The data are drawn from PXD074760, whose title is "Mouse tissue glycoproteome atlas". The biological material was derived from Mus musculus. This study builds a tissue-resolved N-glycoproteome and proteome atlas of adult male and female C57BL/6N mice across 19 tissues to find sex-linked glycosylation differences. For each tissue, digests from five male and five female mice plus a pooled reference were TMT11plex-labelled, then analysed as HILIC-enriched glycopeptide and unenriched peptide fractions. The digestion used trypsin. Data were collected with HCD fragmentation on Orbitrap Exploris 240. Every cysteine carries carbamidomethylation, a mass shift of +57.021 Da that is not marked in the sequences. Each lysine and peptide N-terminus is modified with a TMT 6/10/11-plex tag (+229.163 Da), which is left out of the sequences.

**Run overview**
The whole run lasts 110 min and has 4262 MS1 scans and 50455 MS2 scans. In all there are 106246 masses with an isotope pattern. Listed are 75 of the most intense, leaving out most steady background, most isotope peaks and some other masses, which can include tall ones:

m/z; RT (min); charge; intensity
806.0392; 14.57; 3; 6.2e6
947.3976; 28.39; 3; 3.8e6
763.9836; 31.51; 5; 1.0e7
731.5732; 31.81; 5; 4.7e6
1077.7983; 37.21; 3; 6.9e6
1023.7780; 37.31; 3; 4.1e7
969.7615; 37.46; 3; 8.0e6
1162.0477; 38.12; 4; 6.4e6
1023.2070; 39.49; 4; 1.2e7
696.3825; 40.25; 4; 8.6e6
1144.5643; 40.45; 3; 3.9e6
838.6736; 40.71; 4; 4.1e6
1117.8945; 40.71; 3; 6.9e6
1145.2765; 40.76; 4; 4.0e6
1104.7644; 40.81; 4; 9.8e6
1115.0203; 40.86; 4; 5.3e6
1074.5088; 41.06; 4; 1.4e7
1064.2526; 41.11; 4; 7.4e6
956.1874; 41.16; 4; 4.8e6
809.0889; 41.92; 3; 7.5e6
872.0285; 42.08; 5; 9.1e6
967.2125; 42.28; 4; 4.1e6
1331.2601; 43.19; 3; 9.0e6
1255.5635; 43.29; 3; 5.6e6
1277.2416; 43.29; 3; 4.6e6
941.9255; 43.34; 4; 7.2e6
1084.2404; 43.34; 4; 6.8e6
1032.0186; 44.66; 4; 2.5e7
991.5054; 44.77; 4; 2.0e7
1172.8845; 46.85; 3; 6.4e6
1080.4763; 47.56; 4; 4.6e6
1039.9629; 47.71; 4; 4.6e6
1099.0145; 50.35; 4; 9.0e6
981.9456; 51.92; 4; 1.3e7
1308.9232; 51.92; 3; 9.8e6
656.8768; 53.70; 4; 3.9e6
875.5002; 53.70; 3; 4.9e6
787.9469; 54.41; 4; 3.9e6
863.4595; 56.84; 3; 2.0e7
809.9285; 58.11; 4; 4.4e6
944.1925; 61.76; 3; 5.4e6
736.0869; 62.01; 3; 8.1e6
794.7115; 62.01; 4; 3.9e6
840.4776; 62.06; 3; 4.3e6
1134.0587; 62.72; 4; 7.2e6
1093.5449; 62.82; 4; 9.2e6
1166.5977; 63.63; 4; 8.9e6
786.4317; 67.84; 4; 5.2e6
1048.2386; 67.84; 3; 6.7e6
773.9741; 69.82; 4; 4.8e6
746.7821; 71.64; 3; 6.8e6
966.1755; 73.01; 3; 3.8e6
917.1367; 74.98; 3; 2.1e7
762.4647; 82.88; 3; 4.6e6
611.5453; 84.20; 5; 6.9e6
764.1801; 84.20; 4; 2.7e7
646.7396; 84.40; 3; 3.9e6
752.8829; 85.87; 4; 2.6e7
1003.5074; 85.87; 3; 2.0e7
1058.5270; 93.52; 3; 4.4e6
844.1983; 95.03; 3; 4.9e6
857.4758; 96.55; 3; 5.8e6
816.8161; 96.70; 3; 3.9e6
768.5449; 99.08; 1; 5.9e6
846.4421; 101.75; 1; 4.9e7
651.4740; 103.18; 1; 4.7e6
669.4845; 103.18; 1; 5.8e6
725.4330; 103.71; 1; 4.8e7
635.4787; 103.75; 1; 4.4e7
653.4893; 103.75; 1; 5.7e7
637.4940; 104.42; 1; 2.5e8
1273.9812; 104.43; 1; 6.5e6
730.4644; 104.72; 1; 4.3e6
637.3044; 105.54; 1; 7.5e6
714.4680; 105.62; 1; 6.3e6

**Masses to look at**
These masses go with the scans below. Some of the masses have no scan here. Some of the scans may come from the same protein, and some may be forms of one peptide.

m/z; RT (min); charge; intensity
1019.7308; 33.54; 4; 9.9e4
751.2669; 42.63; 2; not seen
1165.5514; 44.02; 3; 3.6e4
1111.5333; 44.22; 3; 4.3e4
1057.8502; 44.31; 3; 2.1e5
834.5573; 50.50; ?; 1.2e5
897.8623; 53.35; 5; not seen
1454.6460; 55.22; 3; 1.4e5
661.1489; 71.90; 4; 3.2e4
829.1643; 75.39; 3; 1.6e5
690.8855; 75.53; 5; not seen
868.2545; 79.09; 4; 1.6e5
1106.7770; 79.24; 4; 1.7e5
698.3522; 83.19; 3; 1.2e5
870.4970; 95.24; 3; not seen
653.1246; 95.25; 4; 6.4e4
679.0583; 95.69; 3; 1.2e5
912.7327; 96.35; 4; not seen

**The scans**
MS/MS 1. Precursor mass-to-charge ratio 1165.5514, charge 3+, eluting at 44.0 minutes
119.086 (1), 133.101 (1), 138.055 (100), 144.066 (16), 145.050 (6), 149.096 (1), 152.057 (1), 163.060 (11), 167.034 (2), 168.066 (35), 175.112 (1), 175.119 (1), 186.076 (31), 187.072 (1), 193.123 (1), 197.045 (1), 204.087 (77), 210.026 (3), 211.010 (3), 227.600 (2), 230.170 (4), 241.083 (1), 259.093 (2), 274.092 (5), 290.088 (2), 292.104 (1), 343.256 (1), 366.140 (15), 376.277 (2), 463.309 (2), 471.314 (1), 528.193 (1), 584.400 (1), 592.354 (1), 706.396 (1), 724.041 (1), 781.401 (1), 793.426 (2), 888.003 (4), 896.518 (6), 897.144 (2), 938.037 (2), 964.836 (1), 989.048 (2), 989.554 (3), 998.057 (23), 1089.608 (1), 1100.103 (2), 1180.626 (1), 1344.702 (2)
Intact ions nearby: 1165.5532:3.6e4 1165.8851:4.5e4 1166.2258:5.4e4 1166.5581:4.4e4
Peak annotations:
y1+: 376.277
y2+: 463.309
y3+: 592.354
y4+: 706.396
y5+: 793.426
b1+: 343.256
b3+: 471.314
b4+: 584.400
y7-H2O+: 989.554
oxonium HexNAc fragment: 138.055
oxonium HexNAc fragment: 144.066
oxonium HexNAc-2H2O: 168.066
oxonium HexNAc-H2O: 186.076
oxonium HexNAc: 204.087
oxonium HexHexNAc: 366.140
oxonium Hex2HexNAc: 528.193
Y0++: 896.518
Y1++: 998.057
Y3++: 1180.626
whole tag: 230.170
Call: LGAINSTLSNESK plus an N-glycan near 1703 Da; its composition is open (0.90)

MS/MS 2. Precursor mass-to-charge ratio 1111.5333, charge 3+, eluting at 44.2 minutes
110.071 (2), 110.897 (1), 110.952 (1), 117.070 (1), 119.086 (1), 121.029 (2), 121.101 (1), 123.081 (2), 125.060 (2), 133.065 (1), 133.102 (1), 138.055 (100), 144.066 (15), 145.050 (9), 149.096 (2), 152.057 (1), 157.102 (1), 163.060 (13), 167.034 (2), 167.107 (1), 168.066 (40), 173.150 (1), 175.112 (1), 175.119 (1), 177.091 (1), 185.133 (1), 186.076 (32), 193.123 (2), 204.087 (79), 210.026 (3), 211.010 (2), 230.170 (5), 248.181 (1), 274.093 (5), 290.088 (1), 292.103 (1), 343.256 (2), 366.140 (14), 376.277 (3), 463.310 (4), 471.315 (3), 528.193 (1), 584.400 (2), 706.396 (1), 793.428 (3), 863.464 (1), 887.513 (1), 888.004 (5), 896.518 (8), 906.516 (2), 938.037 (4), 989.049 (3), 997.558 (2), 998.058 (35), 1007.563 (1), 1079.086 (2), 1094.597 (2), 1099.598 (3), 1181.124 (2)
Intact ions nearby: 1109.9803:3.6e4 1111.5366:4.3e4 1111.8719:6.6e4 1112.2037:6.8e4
Peak annotations:
y1+: 376.277
y2+: 463.310
y4+: 706.396
y5+: 793.428
y6+: 906.516
y7+: 1007.563
y8+: 1094.597
b1+: 343.256
b3+: 471.315
b4+: 584.400
oxonium HexNAc fragment: 138.055
oxonium HexNAc fragment: 144.066
oxonium HexNAc-2H2O: 168.066
oxonium HexNAc-H2O: 186.076
oxonium HexNAc: 204.087
oxonium HexHexNAc: 366.140
oxonium Hex2HexNAc: 528.193
Y0++: 896.518
Y1++: 998.058
Y2++: 1099.598
whole tag: 230.170
Call: LGAINSTLSNESK carrying about 1541 Da of N-glycan of unsettled composition (0.90)

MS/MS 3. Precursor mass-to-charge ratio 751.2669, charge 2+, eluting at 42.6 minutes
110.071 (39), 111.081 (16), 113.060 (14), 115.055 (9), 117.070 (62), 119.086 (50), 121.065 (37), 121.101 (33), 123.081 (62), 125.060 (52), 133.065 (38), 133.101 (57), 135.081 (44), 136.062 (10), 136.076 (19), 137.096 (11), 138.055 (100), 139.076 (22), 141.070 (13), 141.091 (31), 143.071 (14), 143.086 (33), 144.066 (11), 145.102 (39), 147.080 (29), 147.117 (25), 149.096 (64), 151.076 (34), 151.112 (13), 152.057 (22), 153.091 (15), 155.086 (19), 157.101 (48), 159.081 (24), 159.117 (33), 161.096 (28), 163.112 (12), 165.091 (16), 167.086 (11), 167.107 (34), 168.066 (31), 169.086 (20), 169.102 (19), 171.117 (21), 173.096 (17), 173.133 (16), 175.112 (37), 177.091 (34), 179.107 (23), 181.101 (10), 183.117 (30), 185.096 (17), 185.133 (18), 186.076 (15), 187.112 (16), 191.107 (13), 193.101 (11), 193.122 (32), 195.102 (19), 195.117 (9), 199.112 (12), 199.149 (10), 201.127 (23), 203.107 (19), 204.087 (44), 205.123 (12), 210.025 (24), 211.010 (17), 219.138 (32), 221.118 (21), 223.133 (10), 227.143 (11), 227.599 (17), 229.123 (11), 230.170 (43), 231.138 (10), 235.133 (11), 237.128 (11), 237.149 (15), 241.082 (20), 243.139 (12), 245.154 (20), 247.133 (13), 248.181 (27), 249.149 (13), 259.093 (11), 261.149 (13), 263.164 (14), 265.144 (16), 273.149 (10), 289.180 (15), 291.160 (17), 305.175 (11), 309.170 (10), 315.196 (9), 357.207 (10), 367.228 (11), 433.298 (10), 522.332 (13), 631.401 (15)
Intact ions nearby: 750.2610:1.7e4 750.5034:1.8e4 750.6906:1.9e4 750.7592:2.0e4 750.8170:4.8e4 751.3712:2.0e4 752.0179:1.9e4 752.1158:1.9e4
Peak annotations: nothing assigned
Call: not identified

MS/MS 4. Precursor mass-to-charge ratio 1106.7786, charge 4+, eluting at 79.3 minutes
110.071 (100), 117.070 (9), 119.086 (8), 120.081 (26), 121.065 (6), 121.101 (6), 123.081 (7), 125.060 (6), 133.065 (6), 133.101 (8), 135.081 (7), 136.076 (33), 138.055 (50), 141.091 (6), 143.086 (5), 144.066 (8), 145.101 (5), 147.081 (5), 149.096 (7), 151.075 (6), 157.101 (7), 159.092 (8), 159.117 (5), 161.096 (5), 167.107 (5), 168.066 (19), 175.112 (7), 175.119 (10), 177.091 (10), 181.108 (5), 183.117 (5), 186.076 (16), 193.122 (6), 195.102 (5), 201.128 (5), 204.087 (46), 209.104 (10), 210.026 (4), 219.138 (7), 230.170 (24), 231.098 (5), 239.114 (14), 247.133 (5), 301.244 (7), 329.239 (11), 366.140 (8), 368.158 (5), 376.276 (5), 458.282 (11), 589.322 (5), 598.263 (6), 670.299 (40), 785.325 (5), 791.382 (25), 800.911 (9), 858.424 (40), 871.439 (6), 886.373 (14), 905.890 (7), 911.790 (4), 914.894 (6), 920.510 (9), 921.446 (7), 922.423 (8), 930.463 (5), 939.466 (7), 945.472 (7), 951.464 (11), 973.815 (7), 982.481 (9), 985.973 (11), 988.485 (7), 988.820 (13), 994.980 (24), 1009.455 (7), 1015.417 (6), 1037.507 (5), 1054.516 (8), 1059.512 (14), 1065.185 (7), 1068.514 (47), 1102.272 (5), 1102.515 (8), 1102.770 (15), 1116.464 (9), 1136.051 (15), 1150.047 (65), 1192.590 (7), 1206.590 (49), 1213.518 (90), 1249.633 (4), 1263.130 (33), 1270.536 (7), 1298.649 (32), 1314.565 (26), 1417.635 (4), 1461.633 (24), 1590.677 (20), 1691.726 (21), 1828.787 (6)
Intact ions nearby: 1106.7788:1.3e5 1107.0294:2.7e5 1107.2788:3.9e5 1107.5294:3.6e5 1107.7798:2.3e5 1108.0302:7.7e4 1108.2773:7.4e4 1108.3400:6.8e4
Peak annotations:
y1+: 175.119
y5+: 670.299
y6+: 785.325
y7+: 886.373
y8+: 1015.417
y9+: 1116.464
y10+: 1213.518
y11+: 1314.565
y12+: 1461.633
y13+: 1590.677
y14+: 1691.726
y15+: 1828.787
y15++: 914.894
b1+: 329.239
b2+: 458.282
b3+: 589.322
b5+: 791.382
b6+: 922.423
b7+: 1009.455
b10++: 800.911
b11++: 858.424
b12++: 951.464
b13++: 994.980
b14++: 1068.514
b15++: 1150.047
b16++: 1206.590
b17++: 1263.130
b18++: 1298.649
b19+++: 911.790
b20+++: 945.472
b21+++: 988.485
b22+++: 1037.507
y10-H2O++: 598.263
y15-H2O++: 905.890
b13-H2O++: 985.973
b14-H2O++: 1059.512
a1+: 301.244
precursor-H2O++++: 1102.272
precursor-NH3++++: 1102.515
internal-AH-CO: 181.108
internal-AH: 209.104
internal-TE: 231.098
internal-HT: 239.114
internal-HTE: 368.158
immonium H: 110.071
immonium F: 120.081
immonium Y: 136.076
immonium W: 159.092
whole tag: 230.170
b21+++ 13C: 988.820
precursor-NH3++++ 13C: 1102.770
Call: VEMSDMSFSKDWSFYILAHTEFTPTETDTYACR (0.99)

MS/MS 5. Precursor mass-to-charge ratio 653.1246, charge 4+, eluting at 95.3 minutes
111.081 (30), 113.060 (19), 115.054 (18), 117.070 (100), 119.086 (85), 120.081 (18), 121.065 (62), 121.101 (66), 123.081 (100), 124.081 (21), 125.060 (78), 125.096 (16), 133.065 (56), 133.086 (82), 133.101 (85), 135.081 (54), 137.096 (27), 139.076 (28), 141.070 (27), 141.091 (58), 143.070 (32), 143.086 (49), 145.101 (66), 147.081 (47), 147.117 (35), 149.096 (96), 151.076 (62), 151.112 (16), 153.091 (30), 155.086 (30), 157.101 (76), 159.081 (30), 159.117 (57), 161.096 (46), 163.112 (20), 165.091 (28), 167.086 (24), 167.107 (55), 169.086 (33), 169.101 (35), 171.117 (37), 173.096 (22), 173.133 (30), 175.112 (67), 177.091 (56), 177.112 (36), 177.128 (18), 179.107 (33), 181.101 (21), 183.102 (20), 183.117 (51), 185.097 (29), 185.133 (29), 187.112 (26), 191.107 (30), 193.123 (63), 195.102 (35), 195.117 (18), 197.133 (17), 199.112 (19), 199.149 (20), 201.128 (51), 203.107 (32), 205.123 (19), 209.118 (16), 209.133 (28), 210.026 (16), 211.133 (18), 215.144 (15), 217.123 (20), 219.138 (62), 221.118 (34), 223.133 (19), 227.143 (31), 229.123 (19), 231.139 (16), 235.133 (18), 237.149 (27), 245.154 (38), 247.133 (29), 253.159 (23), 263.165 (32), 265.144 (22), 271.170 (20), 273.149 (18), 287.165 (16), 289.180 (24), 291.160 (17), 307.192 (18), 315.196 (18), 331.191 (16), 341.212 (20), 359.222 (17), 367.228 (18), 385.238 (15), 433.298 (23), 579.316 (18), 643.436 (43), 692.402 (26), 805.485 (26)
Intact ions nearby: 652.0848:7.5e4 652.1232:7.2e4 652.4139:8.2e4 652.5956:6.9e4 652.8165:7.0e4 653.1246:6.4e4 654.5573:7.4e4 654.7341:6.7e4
Peak annotations:
y2+: 433.298
y4+: 643.436
b3+: 579.316
b4+: 692.402
b5+: 805.485
immonium F: 120.081
Call: FMALICEASGGGAFLVLPLGK (0.90)

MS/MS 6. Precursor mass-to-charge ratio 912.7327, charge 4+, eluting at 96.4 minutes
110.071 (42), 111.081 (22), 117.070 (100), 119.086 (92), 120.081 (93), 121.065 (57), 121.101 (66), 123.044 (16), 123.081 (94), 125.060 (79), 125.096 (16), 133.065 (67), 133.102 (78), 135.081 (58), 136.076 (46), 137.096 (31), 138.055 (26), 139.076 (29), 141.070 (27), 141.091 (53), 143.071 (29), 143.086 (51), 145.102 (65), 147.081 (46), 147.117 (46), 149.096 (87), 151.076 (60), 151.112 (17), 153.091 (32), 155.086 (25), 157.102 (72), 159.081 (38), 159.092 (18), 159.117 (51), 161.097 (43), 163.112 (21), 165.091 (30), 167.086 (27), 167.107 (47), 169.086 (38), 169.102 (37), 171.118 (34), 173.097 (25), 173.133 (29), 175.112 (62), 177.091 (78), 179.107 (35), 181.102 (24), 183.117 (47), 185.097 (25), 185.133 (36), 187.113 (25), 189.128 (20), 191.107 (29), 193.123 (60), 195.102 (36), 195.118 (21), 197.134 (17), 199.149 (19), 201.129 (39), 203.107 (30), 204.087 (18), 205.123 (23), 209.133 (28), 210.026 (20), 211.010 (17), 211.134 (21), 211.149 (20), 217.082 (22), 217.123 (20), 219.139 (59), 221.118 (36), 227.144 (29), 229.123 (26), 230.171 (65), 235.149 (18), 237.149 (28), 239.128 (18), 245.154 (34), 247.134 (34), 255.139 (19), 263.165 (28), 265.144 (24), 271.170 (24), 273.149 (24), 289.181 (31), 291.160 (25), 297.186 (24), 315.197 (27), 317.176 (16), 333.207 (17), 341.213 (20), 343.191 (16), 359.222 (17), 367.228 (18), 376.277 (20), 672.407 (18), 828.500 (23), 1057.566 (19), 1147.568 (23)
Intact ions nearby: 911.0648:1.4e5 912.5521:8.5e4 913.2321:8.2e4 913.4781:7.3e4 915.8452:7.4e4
Peak annotations:
y6+: 672.407
y8+: 828.500
y10+: 1057.566
b19++: 1147.568
immonium H: 110.071
immonium Y: 136.076
whole tag: 230.171
Call: LYQVEYAMEAIGHAGTCLGILANDGVLLAAER (0.60) / VGFGNLEDEFWLGLDNIHRITAQGRYELR (0.15)
The fragments do not clearly separate these candidates.

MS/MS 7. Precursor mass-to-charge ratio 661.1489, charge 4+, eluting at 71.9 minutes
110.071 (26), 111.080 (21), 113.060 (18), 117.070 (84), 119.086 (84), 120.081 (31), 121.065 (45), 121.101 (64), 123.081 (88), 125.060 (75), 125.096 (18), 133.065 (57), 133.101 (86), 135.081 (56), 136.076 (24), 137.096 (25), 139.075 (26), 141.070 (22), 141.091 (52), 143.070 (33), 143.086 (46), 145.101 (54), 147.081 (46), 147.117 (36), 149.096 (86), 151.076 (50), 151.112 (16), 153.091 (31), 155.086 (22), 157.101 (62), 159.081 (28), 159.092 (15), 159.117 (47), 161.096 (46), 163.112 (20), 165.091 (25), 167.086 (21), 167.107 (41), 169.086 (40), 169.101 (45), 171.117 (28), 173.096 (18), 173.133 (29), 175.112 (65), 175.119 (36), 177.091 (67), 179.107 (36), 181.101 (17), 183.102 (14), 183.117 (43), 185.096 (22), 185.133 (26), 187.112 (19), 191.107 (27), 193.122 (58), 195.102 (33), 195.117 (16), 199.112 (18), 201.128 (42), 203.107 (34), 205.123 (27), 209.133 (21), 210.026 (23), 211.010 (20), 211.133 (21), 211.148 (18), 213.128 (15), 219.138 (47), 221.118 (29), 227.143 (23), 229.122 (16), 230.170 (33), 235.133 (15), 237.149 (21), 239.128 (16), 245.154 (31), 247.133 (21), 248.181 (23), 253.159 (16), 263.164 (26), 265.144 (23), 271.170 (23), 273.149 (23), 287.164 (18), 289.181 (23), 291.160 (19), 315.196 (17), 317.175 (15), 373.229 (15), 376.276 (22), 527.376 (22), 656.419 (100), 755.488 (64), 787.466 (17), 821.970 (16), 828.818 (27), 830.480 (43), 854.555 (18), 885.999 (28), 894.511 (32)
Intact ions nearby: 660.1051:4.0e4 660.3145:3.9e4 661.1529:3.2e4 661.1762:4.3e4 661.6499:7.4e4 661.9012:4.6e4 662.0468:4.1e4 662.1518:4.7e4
Peak annotations:
y1+: 175.119
y6++: 373.229
y13++: 830.480
y14++: 894.511
b3+: 527.376
b4+: 656.419
b5+: 755.488
b6+: 854.555
y13-NH3++: 821.970
y14-NH3++: 885.999
whole tag: 230.170
Call: ALLEVVQSGGKNIELAVMRR (0.90)

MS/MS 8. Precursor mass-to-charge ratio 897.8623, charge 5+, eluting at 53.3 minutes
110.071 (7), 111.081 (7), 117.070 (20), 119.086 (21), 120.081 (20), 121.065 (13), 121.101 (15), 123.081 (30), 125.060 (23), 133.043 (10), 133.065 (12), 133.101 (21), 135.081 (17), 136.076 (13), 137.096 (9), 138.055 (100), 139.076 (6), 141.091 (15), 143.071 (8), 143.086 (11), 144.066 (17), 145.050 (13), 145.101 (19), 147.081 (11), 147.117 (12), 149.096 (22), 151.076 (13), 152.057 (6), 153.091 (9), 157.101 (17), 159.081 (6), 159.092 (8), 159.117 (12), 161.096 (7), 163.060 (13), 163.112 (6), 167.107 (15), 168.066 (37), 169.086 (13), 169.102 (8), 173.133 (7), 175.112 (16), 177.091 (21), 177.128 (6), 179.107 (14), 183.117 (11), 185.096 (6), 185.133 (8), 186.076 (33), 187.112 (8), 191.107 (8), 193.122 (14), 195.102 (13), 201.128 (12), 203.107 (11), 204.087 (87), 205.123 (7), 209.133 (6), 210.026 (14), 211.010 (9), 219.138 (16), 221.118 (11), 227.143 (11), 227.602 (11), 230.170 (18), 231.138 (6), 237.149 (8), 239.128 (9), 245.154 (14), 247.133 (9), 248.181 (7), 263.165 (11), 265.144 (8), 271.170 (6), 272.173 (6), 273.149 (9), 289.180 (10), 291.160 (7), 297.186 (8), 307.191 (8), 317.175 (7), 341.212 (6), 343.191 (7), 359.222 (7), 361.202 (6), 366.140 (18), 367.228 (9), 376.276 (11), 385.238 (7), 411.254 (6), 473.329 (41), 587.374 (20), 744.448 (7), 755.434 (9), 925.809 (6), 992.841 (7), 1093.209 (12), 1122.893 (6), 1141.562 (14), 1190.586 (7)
Peak annotations:
y1+: 376.276
y2+: 473.329
y3+: 587.374
b1+: 367.228
b10++: 755.434
b22+++: 992.841
b24+++: 1093.209
immonium H: 110.071
immonium F: 120.081
immonium C(cam): 133.043
immonium Y: 136.076
immonium W: 159.092
whole tag: 230.170
Call: HVFGQPAKADQCYEDVRVSQTTWDSGFCAVNPK (0.90)

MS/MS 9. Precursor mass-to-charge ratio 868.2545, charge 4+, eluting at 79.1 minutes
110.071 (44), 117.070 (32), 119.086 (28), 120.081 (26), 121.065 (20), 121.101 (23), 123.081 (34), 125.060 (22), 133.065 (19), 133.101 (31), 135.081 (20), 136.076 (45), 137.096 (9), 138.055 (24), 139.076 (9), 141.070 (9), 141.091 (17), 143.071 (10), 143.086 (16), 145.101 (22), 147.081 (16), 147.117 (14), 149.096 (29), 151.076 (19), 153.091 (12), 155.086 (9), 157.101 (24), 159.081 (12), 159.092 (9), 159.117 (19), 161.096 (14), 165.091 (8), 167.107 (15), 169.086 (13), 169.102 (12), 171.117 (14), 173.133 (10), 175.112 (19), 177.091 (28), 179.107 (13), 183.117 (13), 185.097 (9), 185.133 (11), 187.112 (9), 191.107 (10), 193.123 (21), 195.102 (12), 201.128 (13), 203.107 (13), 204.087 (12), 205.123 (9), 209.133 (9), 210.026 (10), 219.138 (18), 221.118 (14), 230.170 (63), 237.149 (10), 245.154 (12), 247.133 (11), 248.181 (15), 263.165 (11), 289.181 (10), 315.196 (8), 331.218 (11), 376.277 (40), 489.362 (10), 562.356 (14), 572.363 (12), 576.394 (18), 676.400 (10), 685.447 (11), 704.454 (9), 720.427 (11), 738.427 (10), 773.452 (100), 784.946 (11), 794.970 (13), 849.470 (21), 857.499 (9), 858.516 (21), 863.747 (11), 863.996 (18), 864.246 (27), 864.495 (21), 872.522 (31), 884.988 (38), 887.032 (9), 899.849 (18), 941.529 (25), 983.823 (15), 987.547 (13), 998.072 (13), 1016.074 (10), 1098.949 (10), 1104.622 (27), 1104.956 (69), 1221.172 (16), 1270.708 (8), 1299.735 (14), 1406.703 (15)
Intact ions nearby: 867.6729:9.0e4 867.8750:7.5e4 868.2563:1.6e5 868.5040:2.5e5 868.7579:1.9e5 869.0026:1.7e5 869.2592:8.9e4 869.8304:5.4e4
Peak annotations:
y1+: 376.277
y2+: 562.356
y3+: 676.400
y4+: 773.452
y5+: 872.522
y6+: 987.547
y8++: 738.427
y9++: 794.970
y11++: 887.032
y13++: 1016.074
b1+: 331.218
b3+: 572.363
b4+: 685.447
b10++: 720.427
b11++: 784.946
b12++: 849.470
b13++: 884.988
b14++: 941.529
b15++: 998.072
b18++: 1299.735
b19+++: 899.849
precursor-H2O++++: 863.747
precursor-NH3++++: 863.996
immonium W: 159.092
whole tag: 230.170
precursor-NH3++++ 13C: 864.246
precursor-NH3++++ 13C2: 864.495
Call: TLQILRENLEEEAIIMKDVPNWK (0.99)

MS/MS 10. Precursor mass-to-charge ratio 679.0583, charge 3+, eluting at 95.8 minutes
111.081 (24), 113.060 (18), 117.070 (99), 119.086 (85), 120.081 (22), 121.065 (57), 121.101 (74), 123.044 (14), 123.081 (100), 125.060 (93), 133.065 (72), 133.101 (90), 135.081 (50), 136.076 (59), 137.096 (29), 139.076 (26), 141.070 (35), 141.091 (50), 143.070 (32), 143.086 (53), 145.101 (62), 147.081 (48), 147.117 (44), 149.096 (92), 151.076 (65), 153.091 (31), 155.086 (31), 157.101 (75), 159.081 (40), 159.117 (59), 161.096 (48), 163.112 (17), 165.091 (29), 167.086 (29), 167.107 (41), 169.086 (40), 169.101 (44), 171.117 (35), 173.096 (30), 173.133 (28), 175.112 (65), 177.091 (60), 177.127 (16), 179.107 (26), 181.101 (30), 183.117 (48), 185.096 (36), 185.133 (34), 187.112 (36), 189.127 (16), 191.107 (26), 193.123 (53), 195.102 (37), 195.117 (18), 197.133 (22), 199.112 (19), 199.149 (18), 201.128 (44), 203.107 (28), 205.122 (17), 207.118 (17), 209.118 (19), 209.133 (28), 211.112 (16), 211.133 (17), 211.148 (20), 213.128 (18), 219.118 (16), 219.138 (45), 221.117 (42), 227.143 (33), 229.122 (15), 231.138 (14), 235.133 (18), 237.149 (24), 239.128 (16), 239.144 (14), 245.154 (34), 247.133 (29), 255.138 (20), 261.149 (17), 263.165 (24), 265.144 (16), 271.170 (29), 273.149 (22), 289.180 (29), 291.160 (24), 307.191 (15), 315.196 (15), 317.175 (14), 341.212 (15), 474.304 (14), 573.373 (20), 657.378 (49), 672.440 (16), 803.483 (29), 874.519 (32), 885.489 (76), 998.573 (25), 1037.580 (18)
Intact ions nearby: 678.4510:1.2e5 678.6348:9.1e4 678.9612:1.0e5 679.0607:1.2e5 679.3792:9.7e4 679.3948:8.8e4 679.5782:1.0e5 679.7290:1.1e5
Peak annotations:
y4+: 474.304
y5+: 573.373
y6+: 672.440
y7+: 803.483
y8+: 874.519
y9+: 1037.580
b5+: 657.378
b7+: 885.489
b8+: 998.573
immonium Y: 136.076
Call: LADGAIDLYAMVVVLSR (0.90)

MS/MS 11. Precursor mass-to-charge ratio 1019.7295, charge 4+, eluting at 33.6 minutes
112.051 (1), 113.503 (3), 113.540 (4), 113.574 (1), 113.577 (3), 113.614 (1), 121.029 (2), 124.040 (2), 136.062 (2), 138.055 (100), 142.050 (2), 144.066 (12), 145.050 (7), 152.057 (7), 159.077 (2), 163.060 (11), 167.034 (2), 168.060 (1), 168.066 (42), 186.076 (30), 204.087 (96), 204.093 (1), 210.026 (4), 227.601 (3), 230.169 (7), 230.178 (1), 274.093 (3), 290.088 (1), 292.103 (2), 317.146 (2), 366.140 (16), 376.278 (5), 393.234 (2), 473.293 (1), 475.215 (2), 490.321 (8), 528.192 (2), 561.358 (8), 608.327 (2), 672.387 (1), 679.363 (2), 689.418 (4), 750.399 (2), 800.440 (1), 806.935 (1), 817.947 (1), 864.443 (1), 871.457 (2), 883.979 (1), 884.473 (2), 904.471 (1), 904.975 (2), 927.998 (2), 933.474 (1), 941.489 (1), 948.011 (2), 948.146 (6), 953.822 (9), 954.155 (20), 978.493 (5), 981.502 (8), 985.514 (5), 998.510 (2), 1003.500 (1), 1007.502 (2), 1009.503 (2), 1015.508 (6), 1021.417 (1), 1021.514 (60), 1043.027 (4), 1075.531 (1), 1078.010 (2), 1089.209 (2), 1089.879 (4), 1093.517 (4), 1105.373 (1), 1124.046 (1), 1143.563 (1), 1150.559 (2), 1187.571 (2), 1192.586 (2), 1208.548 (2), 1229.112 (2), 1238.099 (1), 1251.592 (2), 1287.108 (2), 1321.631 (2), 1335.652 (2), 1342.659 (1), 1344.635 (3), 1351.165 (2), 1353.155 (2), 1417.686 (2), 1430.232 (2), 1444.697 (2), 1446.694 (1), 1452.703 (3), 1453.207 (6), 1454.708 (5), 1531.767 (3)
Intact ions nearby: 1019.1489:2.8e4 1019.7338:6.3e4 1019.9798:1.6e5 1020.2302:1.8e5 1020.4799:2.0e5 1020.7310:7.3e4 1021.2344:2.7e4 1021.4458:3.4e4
Peak annotations:
y1+: 376.278
y2+: 490.321
y3+: 561.358
y4+: 689.418
y6+: 978.493
y7+: 1093.517
y8+: 1208.548
y9+: 1321.631
y11++: 904.471
y13++: 998.510
b1+: 393.234
b3+: 608.327
b4+: 679.363
b5+: 750.399
b6+: 864.443
b12++: 883.979
b13++: 941.489
y2-NH3+: 473.293
y4-NH3+: 672.387
b7-H2O+: 933.474
b11-NH3++: 817.947
oxonium HexNAc fragment: 138.055
oxonium HexNAc fragment: 144.066
oxonium HexNAc-2H2O: 168.066
oxonium HexNAc-H2O: 186.076
oxonium HexNAc: 204.087
oxonium HexHexNAc: 366.140
oxonium Hex2HexNAc: 528.192
Y0+++: 953.822
Y2+++: 1089.209
Y0++: 1430.232
Y1++: 1531.767
whole tag: 230.169
y11++ 13C: 904.975
Y0+++ 13C: 954.155
Call: YSQAANSTKELDDCEQANK, glycosylated (about 1216 Da of glycan, composition uncertain) (0.90)

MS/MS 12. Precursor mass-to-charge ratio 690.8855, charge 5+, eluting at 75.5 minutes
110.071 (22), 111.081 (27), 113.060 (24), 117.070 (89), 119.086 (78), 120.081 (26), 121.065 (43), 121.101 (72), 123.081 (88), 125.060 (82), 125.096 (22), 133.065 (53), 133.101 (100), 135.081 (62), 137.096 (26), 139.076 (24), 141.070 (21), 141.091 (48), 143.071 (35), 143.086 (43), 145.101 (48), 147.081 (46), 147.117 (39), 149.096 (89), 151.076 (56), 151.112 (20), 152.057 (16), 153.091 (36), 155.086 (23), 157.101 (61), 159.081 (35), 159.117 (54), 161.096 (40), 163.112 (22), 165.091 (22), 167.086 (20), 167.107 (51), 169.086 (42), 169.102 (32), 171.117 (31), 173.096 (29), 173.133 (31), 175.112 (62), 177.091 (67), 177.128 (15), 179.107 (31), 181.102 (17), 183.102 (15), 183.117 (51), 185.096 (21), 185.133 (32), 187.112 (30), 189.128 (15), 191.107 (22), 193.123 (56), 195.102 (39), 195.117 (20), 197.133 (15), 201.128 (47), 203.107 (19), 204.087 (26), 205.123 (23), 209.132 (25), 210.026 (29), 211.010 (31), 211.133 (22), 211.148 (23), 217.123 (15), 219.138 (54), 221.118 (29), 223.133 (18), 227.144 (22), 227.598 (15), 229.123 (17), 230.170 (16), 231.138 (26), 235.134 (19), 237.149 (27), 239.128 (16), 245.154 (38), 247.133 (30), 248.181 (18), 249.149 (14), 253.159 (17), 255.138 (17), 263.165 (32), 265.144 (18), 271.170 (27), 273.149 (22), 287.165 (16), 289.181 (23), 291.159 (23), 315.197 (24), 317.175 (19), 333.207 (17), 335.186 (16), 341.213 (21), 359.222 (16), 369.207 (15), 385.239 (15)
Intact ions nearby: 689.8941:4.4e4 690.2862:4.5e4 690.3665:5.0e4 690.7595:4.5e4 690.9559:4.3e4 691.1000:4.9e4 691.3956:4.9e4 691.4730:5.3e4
Peak annotations: nothing assigned
Call: not identified

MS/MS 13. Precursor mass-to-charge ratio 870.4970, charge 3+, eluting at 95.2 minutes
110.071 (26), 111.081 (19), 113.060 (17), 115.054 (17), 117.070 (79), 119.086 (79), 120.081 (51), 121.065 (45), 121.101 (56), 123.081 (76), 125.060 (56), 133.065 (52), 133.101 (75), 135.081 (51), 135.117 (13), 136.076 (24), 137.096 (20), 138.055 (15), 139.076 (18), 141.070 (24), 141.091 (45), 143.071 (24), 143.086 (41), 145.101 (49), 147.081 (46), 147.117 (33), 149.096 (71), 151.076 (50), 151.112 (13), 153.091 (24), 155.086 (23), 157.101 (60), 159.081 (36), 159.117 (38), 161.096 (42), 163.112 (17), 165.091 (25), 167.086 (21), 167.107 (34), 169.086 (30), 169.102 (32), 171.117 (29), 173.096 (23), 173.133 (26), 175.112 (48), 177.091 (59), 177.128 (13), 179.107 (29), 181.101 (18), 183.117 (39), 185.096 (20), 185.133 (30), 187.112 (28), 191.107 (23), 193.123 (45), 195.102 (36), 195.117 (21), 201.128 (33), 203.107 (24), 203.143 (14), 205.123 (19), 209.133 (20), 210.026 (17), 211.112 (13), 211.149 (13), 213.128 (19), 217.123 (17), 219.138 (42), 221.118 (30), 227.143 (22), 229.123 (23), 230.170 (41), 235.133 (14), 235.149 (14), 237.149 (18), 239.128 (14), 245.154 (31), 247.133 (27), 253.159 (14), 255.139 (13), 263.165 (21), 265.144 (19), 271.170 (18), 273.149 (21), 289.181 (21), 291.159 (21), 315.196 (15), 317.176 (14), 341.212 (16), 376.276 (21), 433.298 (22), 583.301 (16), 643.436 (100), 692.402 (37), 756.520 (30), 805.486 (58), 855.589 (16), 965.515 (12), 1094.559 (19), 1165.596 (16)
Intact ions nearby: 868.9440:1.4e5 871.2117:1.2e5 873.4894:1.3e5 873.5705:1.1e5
The same neutral mass as scan 5, in a different charge state and at about the same time. Shared peaks include that scan's b4+, b5+, y2+ and y4+.
Peak annotations:
y1+: 376.276
y2+: 433.298
y4+: 643.436
y5+: 756.520
y6+: 855.589
b4+: 692.402
b5+: 805.486
b6+: 965.515
b7+: 1094.559
b8+: 1165.596
immonium F: 120.081
whole tag: 230.170
Call: FMALICEASGGGAFLVLPLGK (0.90)

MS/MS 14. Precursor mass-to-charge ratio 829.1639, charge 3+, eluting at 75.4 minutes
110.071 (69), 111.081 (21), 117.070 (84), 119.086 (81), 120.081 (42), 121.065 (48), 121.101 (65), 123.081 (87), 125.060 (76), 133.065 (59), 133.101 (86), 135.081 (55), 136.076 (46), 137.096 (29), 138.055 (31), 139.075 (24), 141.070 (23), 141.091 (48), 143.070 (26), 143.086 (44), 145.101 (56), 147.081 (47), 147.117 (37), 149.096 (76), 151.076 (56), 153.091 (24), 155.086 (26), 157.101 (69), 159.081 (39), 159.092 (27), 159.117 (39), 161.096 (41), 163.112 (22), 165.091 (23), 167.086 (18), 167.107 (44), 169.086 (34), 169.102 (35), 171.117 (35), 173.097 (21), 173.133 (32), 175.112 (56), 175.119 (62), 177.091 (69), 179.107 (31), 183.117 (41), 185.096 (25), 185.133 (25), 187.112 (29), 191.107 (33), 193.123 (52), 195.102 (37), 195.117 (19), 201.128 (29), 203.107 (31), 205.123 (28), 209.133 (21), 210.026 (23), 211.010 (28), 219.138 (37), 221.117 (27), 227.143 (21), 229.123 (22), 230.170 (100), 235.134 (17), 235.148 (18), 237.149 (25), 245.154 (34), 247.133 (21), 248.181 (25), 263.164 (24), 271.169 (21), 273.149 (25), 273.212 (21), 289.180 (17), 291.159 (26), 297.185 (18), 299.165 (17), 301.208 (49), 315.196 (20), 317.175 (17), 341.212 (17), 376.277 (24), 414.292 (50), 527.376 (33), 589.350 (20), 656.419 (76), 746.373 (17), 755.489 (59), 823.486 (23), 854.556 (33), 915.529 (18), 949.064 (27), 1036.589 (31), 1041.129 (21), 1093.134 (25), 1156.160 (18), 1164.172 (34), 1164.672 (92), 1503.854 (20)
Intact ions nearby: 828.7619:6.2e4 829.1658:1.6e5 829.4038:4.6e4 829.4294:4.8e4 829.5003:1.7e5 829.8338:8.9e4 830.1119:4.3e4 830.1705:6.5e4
Relative to scan 7, the neutral mass is about 156.10 Da lighter. The peaks in common include scan 7's b3+, b4+, b5+, b6+ and y1+.
Peak annotations:
y1+: 175.119
y5+: 589.350
y12+: 1503.854
y15++: 915.529
y17++: 1036.589
y18++: 1093.134
b1+: 301.208
b2+: 414.292
b3+: 527.376
b4+: 656.419
b5+: 755.489
b6+: 854.556
b14++: 949.064
b16++: 1041.129
a1+: 273.212
precursor-NH3+++: 823.486
whole tag: 230.170
Call: ALLEVVQSGGKNIELAVMR (0.99)

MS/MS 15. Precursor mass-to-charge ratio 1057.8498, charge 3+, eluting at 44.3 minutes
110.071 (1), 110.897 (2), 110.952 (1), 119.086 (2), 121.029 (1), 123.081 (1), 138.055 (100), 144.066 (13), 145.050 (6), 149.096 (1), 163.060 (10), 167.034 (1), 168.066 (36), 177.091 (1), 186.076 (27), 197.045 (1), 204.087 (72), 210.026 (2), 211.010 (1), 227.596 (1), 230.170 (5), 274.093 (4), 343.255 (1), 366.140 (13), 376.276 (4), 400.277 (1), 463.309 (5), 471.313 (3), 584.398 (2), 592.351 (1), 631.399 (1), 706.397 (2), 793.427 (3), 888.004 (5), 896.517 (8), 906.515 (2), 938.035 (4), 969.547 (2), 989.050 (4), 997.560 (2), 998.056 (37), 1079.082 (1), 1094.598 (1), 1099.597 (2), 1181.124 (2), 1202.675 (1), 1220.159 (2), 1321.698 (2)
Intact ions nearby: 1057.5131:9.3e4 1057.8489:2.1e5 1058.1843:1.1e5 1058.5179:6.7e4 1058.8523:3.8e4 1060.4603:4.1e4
Peak annotations:
y1+: 376.276
y2+: 463.309
y3+: 592.351
y4+: 706.397
y5+: 793.427
y6+: 906.515
y8+: 1094.598
b1+: 343.255
b2+: 400.277
b3+: 471.313
b4+: 584.398
oxonium HexNAc fragment: 138.055
oxonium HexNAc fragment: 144.066
oxonium HexNAc-2H2O: 168.066
oxonium HexNAc-H2O: 186.076
oxonium HexNAc: 204.087
oxonium HexHexNAc: 366.140
Y0++: 896.517
Y1++: 998.056
Y2++: 1099.597
whole tag: 230.170
Call: LGAINSTLSNESK with an N-glycan of about 1379 Da, composition not settled, taking the precursor as the M+1 isotope peak (0.90)

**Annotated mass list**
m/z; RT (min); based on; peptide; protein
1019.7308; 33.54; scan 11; YSQAANSTKELDDCEQANK with an N-glycan of about 1216 Da, composition not settled; Ero1b
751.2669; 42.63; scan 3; unassigned; -
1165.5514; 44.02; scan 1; LGAINSTLSNESK plus an N-glycan near 1703 Da; its composition is open; Ero1b
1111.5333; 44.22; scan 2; LGAINSTLSNESK plus an N-glycan near 1541 Da; its composition is open; Ero1b
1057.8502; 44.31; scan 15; LGAINSTLSNESK with an N-glycan of about 1379 Da, composition not settled, taking the precursor as the M+1 isotope peak; Ero1b
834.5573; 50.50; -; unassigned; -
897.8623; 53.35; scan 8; HVFGQPAKADQCYEDVRVSQTTWDSGFCAVNPK; Coro1a
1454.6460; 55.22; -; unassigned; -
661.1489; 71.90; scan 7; ALLEVVQSGGKNIELAVMRR; Psma7
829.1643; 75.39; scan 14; ALLEVVQSGGKNIELAVMR; Psma7
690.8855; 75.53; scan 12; unassigned; -
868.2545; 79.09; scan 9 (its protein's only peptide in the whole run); TLQILRENLEEEAIIMKDVPNWK; Ndufa13 (rests on one peptide)
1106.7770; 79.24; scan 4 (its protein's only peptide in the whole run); VEMSDMSFSKDWSFYILAHTEFTPTETDTYACR; B2m (rests on one peptide)
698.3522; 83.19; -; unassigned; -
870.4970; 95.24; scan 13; FMALICEASGGGAFLVLPLGK; Coro1a
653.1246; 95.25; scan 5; FMALICEASGGGAFLVLPLGK; Coro1a
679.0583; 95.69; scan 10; LADGAIDLYAMVVVLSR; Acadvl
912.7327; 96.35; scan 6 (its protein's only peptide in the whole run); LYQVEYAMEAIGHAGTCLGILANDGVLLAAER (uncertain); Psma4, if the peptide is right (rests on one peptide)

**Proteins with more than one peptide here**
- Scans 1, 2, 11 and 15: 2 peptides of ERO1-like protein beta (Ero1b, Q8R2E9). These scans cover residues 117-148 of its 467 residues.
- Scans 5, 8 and 13: 2 peptides of Coronin-1A (Coro1a, O89053). These scans cover residues 13-66 of its 461 residues.
- Scans 7 and 14: 2 peptides of Proteasome subunit alpha type-7 (Psma7, Q9Z2U0). These scans cover residues 194-213 of its 248 residues.